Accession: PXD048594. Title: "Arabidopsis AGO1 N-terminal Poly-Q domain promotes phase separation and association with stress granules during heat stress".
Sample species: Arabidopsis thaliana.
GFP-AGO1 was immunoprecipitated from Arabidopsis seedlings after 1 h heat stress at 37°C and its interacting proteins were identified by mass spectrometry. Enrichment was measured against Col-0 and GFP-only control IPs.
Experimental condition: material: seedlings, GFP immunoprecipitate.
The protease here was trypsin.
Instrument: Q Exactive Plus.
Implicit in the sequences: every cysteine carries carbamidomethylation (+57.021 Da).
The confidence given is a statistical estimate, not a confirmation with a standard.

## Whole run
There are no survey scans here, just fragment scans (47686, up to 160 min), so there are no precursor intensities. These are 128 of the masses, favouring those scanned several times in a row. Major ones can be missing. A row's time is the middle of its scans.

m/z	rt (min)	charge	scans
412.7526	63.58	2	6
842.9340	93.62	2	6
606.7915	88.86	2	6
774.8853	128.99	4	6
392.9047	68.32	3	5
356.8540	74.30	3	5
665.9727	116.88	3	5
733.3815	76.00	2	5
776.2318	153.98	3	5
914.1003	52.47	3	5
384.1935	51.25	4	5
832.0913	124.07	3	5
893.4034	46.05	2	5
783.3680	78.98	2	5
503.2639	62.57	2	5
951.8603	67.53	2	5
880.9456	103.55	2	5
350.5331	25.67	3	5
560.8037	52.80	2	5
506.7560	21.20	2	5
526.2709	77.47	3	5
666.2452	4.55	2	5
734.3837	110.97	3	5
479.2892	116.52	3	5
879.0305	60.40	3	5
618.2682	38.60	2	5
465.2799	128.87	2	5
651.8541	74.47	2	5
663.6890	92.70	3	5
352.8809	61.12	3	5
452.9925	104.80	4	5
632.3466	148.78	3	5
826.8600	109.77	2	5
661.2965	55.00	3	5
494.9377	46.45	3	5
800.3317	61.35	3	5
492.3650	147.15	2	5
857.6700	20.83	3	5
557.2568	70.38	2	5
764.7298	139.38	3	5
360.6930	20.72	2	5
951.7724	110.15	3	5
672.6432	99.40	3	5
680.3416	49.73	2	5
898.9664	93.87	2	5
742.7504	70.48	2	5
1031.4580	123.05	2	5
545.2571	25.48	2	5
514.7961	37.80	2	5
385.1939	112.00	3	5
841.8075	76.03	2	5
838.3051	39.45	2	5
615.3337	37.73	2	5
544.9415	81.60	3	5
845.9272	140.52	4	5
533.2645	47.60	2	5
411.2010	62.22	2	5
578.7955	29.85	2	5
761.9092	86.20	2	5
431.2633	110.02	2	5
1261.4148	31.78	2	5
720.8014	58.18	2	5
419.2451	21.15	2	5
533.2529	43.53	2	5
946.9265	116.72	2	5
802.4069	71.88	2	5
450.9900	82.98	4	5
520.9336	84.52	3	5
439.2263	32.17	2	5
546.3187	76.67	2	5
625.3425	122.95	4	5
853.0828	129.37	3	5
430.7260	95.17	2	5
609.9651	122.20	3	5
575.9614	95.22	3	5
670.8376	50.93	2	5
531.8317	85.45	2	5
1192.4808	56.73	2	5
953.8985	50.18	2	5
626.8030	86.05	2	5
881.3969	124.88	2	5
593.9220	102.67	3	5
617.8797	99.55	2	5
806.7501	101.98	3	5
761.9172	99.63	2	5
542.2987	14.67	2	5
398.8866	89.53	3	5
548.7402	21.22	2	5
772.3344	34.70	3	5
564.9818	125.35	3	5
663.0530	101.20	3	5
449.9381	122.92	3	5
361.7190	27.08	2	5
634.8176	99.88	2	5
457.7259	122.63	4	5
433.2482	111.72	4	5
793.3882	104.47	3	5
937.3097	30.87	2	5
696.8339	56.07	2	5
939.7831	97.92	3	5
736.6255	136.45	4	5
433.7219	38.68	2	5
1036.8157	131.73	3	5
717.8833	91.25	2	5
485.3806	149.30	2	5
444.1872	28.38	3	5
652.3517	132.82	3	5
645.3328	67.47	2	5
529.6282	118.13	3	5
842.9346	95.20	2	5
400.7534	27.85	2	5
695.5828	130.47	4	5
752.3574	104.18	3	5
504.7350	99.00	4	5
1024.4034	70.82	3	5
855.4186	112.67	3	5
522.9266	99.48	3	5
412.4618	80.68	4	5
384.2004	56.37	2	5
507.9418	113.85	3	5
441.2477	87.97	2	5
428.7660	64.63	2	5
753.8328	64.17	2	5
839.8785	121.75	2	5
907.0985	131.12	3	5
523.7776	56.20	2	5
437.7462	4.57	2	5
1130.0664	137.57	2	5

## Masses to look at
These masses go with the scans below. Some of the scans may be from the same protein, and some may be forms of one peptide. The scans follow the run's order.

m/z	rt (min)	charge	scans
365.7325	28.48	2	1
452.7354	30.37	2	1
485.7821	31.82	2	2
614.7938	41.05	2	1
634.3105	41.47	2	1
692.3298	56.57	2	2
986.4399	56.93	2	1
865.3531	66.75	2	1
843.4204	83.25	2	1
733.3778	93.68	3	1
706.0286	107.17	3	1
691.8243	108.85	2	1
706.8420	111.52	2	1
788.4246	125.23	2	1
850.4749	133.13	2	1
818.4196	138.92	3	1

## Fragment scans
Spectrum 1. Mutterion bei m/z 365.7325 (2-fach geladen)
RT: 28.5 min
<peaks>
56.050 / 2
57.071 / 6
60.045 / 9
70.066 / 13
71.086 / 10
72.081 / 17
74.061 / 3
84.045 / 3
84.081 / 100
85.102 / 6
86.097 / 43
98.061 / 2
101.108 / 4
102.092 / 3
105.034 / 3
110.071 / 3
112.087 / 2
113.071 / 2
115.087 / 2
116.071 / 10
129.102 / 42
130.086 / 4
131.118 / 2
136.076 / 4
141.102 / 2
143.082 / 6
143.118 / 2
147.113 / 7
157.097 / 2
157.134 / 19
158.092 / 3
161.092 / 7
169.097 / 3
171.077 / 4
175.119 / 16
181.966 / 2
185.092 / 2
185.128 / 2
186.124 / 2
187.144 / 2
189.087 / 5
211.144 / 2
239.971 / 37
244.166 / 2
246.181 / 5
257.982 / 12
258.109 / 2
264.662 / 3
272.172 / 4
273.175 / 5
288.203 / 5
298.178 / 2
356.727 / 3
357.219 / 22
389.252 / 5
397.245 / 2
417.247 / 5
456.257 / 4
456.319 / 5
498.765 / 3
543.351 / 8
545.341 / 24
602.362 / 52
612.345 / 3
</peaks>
What each peak is:
175.119,y1
288.203,y2
389.252,y3
545.341,y5
273.175,y5^2
602.362,y6
186.124,b2
158.092,y1-NH3
264.662,y5-NH3^2
169.097,b2-NH3
101.108,a1
356.727,precursor-H2O^2
357.219,precursor-NH3^2
72.081,V immonium
74.061,T immonium
84.081,K-NH3 immonium
86.097,L/I immonium
112.087,R-NH3 immonium
Best match: KGGVTLR
Reliability: 50%
Close rivals: KGASVIR - 50%
More than one sequence is compatible with the scan.
From: Transmembrane protein (AN1_LOCUS21006, A0A654FXJ4), if the peptide is right

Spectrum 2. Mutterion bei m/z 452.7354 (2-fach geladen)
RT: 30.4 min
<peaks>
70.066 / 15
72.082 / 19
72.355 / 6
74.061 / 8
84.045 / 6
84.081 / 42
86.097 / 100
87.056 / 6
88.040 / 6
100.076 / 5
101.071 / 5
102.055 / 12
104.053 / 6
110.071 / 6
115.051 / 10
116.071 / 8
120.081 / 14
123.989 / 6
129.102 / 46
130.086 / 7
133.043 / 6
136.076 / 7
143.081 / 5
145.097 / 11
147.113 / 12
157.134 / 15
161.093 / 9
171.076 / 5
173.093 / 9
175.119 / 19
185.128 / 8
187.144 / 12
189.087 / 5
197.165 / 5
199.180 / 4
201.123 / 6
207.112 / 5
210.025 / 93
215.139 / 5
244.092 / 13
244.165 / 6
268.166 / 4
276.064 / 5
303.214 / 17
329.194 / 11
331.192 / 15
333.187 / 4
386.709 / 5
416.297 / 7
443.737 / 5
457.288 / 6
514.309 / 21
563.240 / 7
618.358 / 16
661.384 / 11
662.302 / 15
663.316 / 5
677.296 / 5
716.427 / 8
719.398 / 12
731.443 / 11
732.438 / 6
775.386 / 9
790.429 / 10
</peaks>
What each peak is:
175.119,y1
329.194,y3
457.288,y4
514.309,y5
661.384,y6
331.192,y6^2
790.429,y7
115.051,b2
244.092,b3
386.709,y7-H2O^2
87.056,a2
443.737,precursor-H2O^2
70.066,P immonium
84.045,E-H2O immonium
84.081,K-NH3 immonium
102.055,E immonium
120.081,F immonium
Best match: GGEFGKGPR
Reliability: 99%
From: Similarity to ribosomal protein 30S subunit (Q9FLV3)

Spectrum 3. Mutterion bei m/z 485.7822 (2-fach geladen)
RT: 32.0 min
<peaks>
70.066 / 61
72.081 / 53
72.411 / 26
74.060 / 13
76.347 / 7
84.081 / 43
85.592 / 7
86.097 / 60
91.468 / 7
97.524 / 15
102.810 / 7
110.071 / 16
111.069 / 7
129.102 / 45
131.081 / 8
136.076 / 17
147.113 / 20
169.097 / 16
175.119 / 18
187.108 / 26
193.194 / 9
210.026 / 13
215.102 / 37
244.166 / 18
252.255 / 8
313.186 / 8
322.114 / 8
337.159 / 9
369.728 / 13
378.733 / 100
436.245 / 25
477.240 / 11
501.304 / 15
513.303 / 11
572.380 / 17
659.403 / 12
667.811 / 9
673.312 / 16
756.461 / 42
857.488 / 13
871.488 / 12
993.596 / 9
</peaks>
What each peak is:
147.113,y1
244.166,y2
572.380,y5
659.403,y6
756.461,y7
378.733,y7^2
871.488,y8
436.245,y8^2
215.102,b2
129.102,y1-H2O
369.728,y7-H2O^2
187.108,a2
313.186,int PSK
513.303,int PSKVT
70.066,P immonium
72.081,V immonium
74.060,T immonium
84.081,K-NH3 immonium
Best match: VDPSKVTPK
Reliability: 99%
From: Acyl carrier protein 2, mitochondrial (MTACP2, O80800)

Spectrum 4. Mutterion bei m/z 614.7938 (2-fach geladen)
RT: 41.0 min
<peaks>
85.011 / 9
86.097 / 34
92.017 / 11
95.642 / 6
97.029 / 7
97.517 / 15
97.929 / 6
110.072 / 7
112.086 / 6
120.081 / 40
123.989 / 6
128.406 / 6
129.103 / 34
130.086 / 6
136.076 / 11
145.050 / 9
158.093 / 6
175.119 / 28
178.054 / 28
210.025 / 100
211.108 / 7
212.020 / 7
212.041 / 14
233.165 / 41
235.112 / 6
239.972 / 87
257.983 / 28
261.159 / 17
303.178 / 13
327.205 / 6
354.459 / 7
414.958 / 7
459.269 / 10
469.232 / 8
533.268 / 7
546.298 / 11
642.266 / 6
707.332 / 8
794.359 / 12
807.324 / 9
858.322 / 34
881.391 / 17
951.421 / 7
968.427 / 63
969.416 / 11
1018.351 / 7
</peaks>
What each peak is:
175.119,y1
533.268,y5
707.332,y7
794.359,y8
881.391,y9
968.427,y10
261.159,b2
158.093,y1-NH3
233.165,a2
86.097,L/I immonium
112.086,R-NH3 immonium
120.081,F immonium
Best match: FLSSSSSSSSPR
Reliability: 99%
From: Cytosolic sulfotransferase 9 (STO9, Q9FX55)

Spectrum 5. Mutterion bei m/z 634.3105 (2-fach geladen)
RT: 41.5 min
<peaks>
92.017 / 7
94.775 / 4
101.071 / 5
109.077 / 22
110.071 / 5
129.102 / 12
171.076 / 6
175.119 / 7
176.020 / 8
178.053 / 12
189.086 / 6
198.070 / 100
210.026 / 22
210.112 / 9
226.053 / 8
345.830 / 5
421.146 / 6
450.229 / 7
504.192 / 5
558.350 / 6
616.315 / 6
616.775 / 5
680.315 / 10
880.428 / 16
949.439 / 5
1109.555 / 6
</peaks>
What each peak is:
175.119,y1
450.229,y4
680.315,y6
880.428,y8
189.086,b2
171.076,b2-H2O
101.071,Q immonium
Best match: STAQSLTESTSR
Reliability: 90%
From: BTB/POZ and MATH domain-containing protein 2 (BPM2, Q9M8J9)

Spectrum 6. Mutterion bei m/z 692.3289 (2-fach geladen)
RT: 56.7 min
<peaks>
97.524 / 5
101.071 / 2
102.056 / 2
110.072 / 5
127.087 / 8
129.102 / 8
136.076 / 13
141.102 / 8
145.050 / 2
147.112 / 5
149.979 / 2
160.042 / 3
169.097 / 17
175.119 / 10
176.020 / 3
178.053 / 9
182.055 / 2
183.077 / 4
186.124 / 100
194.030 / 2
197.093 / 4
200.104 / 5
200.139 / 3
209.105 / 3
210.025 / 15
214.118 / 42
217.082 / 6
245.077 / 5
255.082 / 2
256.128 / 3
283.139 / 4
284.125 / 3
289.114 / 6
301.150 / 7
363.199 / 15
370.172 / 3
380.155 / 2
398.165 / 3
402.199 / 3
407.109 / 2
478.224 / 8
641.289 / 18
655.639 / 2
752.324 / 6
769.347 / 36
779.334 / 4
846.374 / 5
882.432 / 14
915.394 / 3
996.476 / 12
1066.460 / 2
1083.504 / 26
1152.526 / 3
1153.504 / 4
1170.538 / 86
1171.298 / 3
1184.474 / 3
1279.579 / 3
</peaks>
What each peak is:
175.119,y1
363.199,y3
478.224,y4
641.289,y5
769.347,y6
882.432,y7
996.476,y8
1083.504,y9
1170.538,y10
214.118,b2
301.150,b3
752.324,y6-NH3
1152.526,y10-H2O
1153.504,y10-NH3
197.093,b2-NH3
283.139,b3-H2O
284.125,b3-NH3
370.172,b4-H2O
186.124,a2
289.114,int SSN
402.199,int SSNI
101.071,Q immonium
136.076,Y immonium
Best match: NVSSNIQYDSTR
Reliability: 99%
From: Protein Ycf2 (ycf2-A, P56786)

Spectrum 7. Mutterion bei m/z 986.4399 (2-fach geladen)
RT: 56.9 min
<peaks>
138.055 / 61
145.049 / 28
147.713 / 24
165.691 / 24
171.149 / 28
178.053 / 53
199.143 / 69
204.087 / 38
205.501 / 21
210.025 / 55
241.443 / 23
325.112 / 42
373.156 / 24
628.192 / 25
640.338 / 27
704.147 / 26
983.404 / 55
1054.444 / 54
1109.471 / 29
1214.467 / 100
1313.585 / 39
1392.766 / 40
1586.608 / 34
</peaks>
What each peak is:
983.404,y11
1054.444,y12
1214.467,y13
1586.608,y17
199.143,b2
640.338,b7-H2O
171.149,a2
Best match: VVVSGSEVCAGSSDSSSGSGR via the M+1 peak
Reliability: 90%
From: Uncharacterized protein At5g49220 (At5g49220, Q8VZK6)

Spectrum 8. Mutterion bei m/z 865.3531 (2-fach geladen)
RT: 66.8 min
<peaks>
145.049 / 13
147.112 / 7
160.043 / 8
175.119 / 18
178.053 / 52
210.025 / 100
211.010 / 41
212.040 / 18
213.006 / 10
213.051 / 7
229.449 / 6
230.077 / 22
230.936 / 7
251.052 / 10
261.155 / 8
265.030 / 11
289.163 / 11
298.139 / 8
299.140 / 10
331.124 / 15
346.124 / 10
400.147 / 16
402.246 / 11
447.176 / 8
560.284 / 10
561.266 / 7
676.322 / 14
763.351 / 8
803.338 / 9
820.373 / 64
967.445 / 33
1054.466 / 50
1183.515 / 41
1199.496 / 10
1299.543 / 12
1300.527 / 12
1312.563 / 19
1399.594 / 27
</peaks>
What each peak is:
175.119,y1
289.163,y2
402.246,y3
676.322,y5
763.351,y6
820.373,y7
967.445,y8
1054.466,y9
1183.515,y10
1312.563,y11
1399.594,y12
230.077,b2
331.124,b3
803.338,y7-NH3
213.051,b2-NH3
400.147,b4-H2O
346.124,int SEE
Best match: NDTSEESFGSCNINR
Reliability: 90%
From: Protein Ycf2 (ycf2-A, P56786)

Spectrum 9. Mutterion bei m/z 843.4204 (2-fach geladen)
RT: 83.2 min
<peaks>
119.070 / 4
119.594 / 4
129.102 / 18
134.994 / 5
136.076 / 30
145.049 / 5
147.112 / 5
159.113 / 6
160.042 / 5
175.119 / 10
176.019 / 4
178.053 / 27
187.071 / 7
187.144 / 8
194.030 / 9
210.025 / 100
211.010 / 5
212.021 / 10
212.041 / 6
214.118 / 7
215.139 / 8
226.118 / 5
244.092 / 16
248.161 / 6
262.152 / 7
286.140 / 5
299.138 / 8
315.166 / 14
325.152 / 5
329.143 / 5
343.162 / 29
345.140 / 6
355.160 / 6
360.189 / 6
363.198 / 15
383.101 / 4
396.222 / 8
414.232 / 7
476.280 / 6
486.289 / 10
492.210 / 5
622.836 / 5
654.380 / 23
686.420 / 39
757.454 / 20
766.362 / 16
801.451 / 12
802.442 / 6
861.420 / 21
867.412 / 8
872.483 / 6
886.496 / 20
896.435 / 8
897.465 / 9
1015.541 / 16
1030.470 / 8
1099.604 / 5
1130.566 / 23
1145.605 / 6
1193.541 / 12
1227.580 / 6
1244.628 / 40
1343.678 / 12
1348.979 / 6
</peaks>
What each peak is:
175.119,y1
262.152,y2
363.198,y3
476.280,y4
686.420,y6
757.454,y7
886.496,y8
1015.541,y9
1130.566,y10
1343.678,y12
214.118,b3
343.162,b4
1227.580,y11-NH3
325.152,b4-H2O
1193.541,b12-NH3
129.102,a2
315.166,a4
244.092,int GGE
286.140,int GEV
329.143,int VND
Best match: VGGEVNDEEAPLITSR
Reliability: 99%
From: Probable sugar phosphate/phosphate translocator At3g17430 (At3g17430, Q9LRP2)

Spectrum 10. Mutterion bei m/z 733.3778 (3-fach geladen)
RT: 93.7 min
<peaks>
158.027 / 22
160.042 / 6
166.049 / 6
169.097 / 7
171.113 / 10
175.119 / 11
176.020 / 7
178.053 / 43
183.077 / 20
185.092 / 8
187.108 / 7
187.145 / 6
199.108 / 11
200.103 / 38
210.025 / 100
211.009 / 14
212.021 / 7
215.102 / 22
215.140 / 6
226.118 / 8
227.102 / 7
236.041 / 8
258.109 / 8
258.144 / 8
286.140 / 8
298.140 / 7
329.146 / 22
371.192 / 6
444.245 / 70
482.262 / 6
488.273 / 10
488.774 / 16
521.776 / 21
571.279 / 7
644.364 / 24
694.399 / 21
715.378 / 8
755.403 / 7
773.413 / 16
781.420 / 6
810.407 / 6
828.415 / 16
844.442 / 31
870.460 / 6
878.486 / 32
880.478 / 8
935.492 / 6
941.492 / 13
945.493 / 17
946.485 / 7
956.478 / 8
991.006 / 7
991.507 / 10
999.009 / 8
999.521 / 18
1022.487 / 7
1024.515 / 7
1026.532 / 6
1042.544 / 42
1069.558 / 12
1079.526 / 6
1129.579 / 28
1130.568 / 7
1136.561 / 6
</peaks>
What each peak is:
444.245,y4
644.364,y6
773.413,y7
844.442,y8
945.493,y9
1042.544,y10
521.776,y10^2
1129.579,y11
935.492,y17^2
200.103,b2
329.146,b3
571.279,b5
828.415,b7
941.492,b8
1069.558,b9
258.144,y2-H2O
755.403,y7-H2O
991.006,y18-H2O^2
991.507,y18-NH3^2
183.077,b2-NH3
810.407,b7-H2O
169.097,int PA
171.113,int PT-CO
185.092,int SP
199.108,int PT
258.109,int QE
286.140,int SPT
298.140,int PAE
371.192,int QEL
Best match: AQELEKELQSPTAESLPAEK
Reliability: 99%
From: Signal recognition particle subunit SRP68 (At5g61970, A0A654GEA1)

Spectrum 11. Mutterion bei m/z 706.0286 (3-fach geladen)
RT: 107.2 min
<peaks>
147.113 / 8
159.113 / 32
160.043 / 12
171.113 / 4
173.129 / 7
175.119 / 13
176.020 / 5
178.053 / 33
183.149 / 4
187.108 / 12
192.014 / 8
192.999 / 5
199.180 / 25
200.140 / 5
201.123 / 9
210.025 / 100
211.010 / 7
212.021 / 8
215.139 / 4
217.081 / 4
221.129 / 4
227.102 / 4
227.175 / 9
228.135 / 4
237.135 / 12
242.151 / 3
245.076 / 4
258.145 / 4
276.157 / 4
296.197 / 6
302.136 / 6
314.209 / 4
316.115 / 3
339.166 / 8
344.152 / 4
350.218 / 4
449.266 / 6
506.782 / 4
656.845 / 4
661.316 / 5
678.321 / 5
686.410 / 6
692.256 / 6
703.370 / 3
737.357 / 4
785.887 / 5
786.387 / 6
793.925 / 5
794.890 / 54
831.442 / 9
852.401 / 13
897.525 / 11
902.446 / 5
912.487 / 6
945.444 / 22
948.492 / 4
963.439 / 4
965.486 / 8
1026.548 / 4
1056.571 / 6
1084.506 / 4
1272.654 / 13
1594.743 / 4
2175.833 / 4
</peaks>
What each peak is:
175.119,y1
897.525,y8
449.266,y8^2
506.782,y9^2
794.890,y14^2
852.401,y15^2
945.444,y17^2
227.175,b2
314.209,b3
737.357,y13-H2O^2
785.887,y14-H2O^2
786.387,y14-NH3^2
296.197,b3-H2O
199.180,a2
302.136,int SVD
692.256,int PSNYDD
Best match: LLSVDPSNYDDAPVEGIRR
Reliability: 90%
From: 5-oxoprolinase 1 (OXP1, Q9FIZ7)

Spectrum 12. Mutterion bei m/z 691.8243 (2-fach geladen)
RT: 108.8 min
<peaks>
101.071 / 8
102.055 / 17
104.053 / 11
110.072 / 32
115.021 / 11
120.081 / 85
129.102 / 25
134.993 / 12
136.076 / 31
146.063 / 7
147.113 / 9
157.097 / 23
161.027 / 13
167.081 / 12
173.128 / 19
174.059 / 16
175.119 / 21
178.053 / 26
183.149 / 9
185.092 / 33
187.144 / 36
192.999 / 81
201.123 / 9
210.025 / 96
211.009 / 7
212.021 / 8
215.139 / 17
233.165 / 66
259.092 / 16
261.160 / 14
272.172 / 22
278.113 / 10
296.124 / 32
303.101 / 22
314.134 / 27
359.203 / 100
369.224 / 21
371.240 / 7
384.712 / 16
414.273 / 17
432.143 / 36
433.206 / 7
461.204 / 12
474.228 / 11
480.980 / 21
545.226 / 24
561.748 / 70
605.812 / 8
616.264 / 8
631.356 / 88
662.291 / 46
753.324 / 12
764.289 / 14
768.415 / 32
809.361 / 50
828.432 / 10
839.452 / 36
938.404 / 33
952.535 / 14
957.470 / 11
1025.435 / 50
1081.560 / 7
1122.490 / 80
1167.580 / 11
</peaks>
What each peak is:
175.119,y1
359.203,y3
474.228,y4
662.291,y6
809.361,y7
938.404,y8
1025.435,y9
1122.490,y10
561.748,y10^2
261.160,b2
233.165,a2
296.124,int PSE-H2O
314.134,int PSE
461.204,int PSEF
102.055,E immonium
104.053,M immonium
120.081,F immonium
Best match: FLPSEFGMDPSR
Reliability: 99%
From: Pinoresinol reductase 2 (PRR2, Q9SVP6)

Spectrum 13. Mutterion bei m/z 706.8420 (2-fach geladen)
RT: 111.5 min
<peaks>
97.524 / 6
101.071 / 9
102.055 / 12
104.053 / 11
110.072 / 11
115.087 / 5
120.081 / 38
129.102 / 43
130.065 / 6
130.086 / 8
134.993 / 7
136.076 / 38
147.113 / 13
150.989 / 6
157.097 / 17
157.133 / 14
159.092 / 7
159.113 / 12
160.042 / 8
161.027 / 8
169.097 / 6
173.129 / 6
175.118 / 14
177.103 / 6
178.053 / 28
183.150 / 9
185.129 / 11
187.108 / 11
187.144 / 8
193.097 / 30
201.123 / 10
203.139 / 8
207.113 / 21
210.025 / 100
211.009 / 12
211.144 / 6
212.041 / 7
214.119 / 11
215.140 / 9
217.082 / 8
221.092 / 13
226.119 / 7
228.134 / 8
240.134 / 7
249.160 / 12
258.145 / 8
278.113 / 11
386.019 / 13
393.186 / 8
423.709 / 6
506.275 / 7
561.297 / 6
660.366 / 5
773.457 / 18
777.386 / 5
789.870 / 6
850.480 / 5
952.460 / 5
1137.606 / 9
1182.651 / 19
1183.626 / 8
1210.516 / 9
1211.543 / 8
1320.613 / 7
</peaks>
What each peak is:
203.139,y2
952.460,b8
1210.516,b10
185.129,y2-H2O
102.055,E immonium
110.072,H immonium
159.092,W immonium
Best match: TPTLHEWSEELA
Reliability: 45%
Close rivals: KEFGQTCDWIK via the M+1 peak - 15%
More than one sequence is compatible with the scan.
From: Probable inactive nicotinamidase At3g16190 (At3g16190, Q93Z51), if the peptide is right

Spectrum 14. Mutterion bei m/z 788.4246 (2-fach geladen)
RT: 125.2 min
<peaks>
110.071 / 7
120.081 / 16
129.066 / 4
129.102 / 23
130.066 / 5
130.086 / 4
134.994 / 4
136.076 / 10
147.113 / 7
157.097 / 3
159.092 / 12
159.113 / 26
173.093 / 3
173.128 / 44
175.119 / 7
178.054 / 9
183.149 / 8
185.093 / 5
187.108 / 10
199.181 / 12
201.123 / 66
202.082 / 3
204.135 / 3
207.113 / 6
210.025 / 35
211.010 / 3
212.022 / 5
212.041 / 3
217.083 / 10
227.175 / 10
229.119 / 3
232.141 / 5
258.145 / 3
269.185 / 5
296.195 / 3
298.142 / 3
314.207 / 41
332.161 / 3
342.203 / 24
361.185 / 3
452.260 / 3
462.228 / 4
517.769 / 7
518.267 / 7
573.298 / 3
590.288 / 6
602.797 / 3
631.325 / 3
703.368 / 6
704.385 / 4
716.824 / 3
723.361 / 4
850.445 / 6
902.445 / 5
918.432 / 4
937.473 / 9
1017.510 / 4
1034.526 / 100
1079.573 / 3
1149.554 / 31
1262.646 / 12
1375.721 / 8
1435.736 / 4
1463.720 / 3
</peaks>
What each peak is:
175.119,y1
232.141,y2
361.185,y3
462.228,y4
590.288,y5
703.368,y6
850.445,y7
937.473,y8
1034.526,y9
517.769,y9^2
1149.554,y10
1262.646,y11
1375.721,y12
201.123,b2
314.207,b3
1017.510,y9-NH3
296.195,b3-H2O
173.128,a2
157.097,int PS-CO
185.093,int PS
199.181,int IL-CO
227.175,int IL
229.119,int LD
332.161,int PSF
342.203,int LLD
120.081,F immonium
518.267,y9^2 isotope
Best match: SILLDPSFIQTEGR
Reliability: 99%
From: Protein Ycf2 (ycf2-A, P56786)

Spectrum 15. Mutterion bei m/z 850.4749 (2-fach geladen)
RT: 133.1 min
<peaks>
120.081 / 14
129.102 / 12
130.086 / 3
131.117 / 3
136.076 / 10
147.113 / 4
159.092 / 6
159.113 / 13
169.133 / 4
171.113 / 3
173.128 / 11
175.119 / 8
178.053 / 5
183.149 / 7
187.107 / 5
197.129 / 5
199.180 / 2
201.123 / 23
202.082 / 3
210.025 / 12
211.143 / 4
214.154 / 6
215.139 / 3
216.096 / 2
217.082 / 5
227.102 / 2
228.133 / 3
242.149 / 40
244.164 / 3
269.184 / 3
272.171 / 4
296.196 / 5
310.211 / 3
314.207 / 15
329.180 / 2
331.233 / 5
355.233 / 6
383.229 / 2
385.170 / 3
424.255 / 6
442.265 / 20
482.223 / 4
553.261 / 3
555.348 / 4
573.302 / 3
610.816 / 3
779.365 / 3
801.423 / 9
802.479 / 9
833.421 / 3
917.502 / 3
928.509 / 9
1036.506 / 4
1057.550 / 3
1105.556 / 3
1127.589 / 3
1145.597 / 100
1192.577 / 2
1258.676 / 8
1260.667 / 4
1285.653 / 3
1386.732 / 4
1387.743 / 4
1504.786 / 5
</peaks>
What each peak is:
175.119,y1
802.479,y7
917.502,y8
1145.597,y10
573.302,y10^2
1258.676,y11
1386.732,y12
201.123,b2
314.207,b3
442.265,b4
555.348,b5
1127.589,y10-H2O
296.196,b3-H2O
424.255,b4-H2O
173.128,a2
183.149,int IP-CO
197.129,int TL-H2O
211.143,int IP
214.154,int IQ-CO
215.139,int TL
217.082,int DT
242.149,int IQ
355.233,int IIQ
1387.743,y12 isotope
Best match: SIIQIPMDTATLLQR
Reliability: 99%
From: ATPase family AAA domain-containing protein At1g05910 (At1g05910, F4IAE9)

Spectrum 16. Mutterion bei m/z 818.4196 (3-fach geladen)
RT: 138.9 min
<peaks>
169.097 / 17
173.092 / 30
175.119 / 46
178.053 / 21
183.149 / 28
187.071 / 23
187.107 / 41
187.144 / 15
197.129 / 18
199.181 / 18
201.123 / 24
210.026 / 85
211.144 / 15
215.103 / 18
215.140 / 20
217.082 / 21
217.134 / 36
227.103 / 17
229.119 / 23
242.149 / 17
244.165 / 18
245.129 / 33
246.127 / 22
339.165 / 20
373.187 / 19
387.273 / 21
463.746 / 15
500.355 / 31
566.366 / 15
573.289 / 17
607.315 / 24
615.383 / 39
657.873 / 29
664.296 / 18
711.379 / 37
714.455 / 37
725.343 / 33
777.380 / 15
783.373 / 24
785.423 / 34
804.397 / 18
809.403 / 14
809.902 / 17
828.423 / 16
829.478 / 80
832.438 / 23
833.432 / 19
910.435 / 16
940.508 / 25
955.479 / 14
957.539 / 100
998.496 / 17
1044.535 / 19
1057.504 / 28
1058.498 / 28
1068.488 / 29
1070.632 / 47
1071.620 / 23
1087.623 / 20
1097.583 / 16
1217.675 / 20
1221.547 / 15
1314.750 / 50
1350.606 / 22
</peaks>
What each peak is:
175.119,y1
387.273,y3
500.355,y4
615.383,y5
714.455,y6
829.478,y7
957.539,y8
1070.632,y9
1217.675,y10
1314.750,y11
657.873,y11^2
215.103,b2
664.296,b6
777.380,b7
940.508,y8-NH3
187.107,a2
Best match: VDTGQYLTCTPFLQDVDLIVR
Reliability: 99%
From: ATPase family AAA domain-containing protein At1g05910 (At1g05910, F4IAE9)

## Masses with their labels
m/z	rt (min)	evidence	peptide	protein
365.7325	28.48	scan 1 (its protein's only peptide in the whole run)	KGGVTLR (only a guess)	Transmembrane protein (A0A654FXJ4), if the peptide is right (rests on one peptide)
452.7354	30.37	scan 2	GGEFGKGPR	Similarity to ribosomal protein 30S subunit (Q9FLV3)
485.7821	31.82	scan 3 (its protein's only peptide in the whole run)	VDPSKVTPK	MTACP2 (rests on one peptide)
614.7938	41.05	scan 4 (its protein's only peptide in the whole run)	FLSSSSSSSSPR	STO9 (rests on one peptide)
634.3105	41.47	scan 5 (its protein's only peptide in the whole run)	STAQSLTESTSR	BPM2 (rests on one peptide)
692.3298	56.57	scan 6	NVSSNIQYDSTR	ycf2-A
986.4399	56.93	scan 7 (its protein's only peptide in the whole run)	VVVSGSEVCAGSSDSSSGSGR via the M+1 peak	Uncharacterized protein At5g49220 (Q8VZK6) (rests on one peptide)
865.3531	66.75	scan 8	NDTSEESFGSCNINR	ycf2-A
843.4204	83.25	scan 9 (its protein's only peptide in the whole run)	VGGEVNDEEAPLITSR	At3g17430 (rests on one peptide)
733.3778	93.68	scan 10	AQELEKELQSPTAESLPAEK	Signal recognition particle subunit SRP68 (A0A654GEA1)
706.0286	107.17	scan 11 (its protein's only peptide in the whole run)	LLSVDPSNYDDAPVEGIRR	OXP1 (rests on one peptide)
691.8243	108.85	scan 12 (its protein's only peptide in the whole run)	FLPSEFGMDPSR	PRR2 (rests on one peptide)
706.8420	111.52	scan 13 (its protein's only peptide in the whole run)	TPTLHEWSEELA (only a guess)	At3g16190, if the peptide is right (rests on one peptide)
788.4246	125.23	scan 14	SILLDPSFIQTEGR	ycf2-A
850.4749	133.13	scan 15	SIIQIPMDTATLLQR	At1g05910
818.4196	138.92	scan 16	VDTGQYLTCTPFLQDVDLIVR	At1g05910

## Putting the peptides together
- Scans 6, 8 and 14: 3 peptides of Protein Ycf2 (ycf2-A, P56786). These scans cover residues 120-134, 370-381 and 432-445 of its 2294 residues.
- Scans 15 and 16: 2 peptides of ATPase family AAA domain-containing protein At1g05910 (At1g05910, F4IAE9). These scans cover residues 932-967 of its 1210 residues.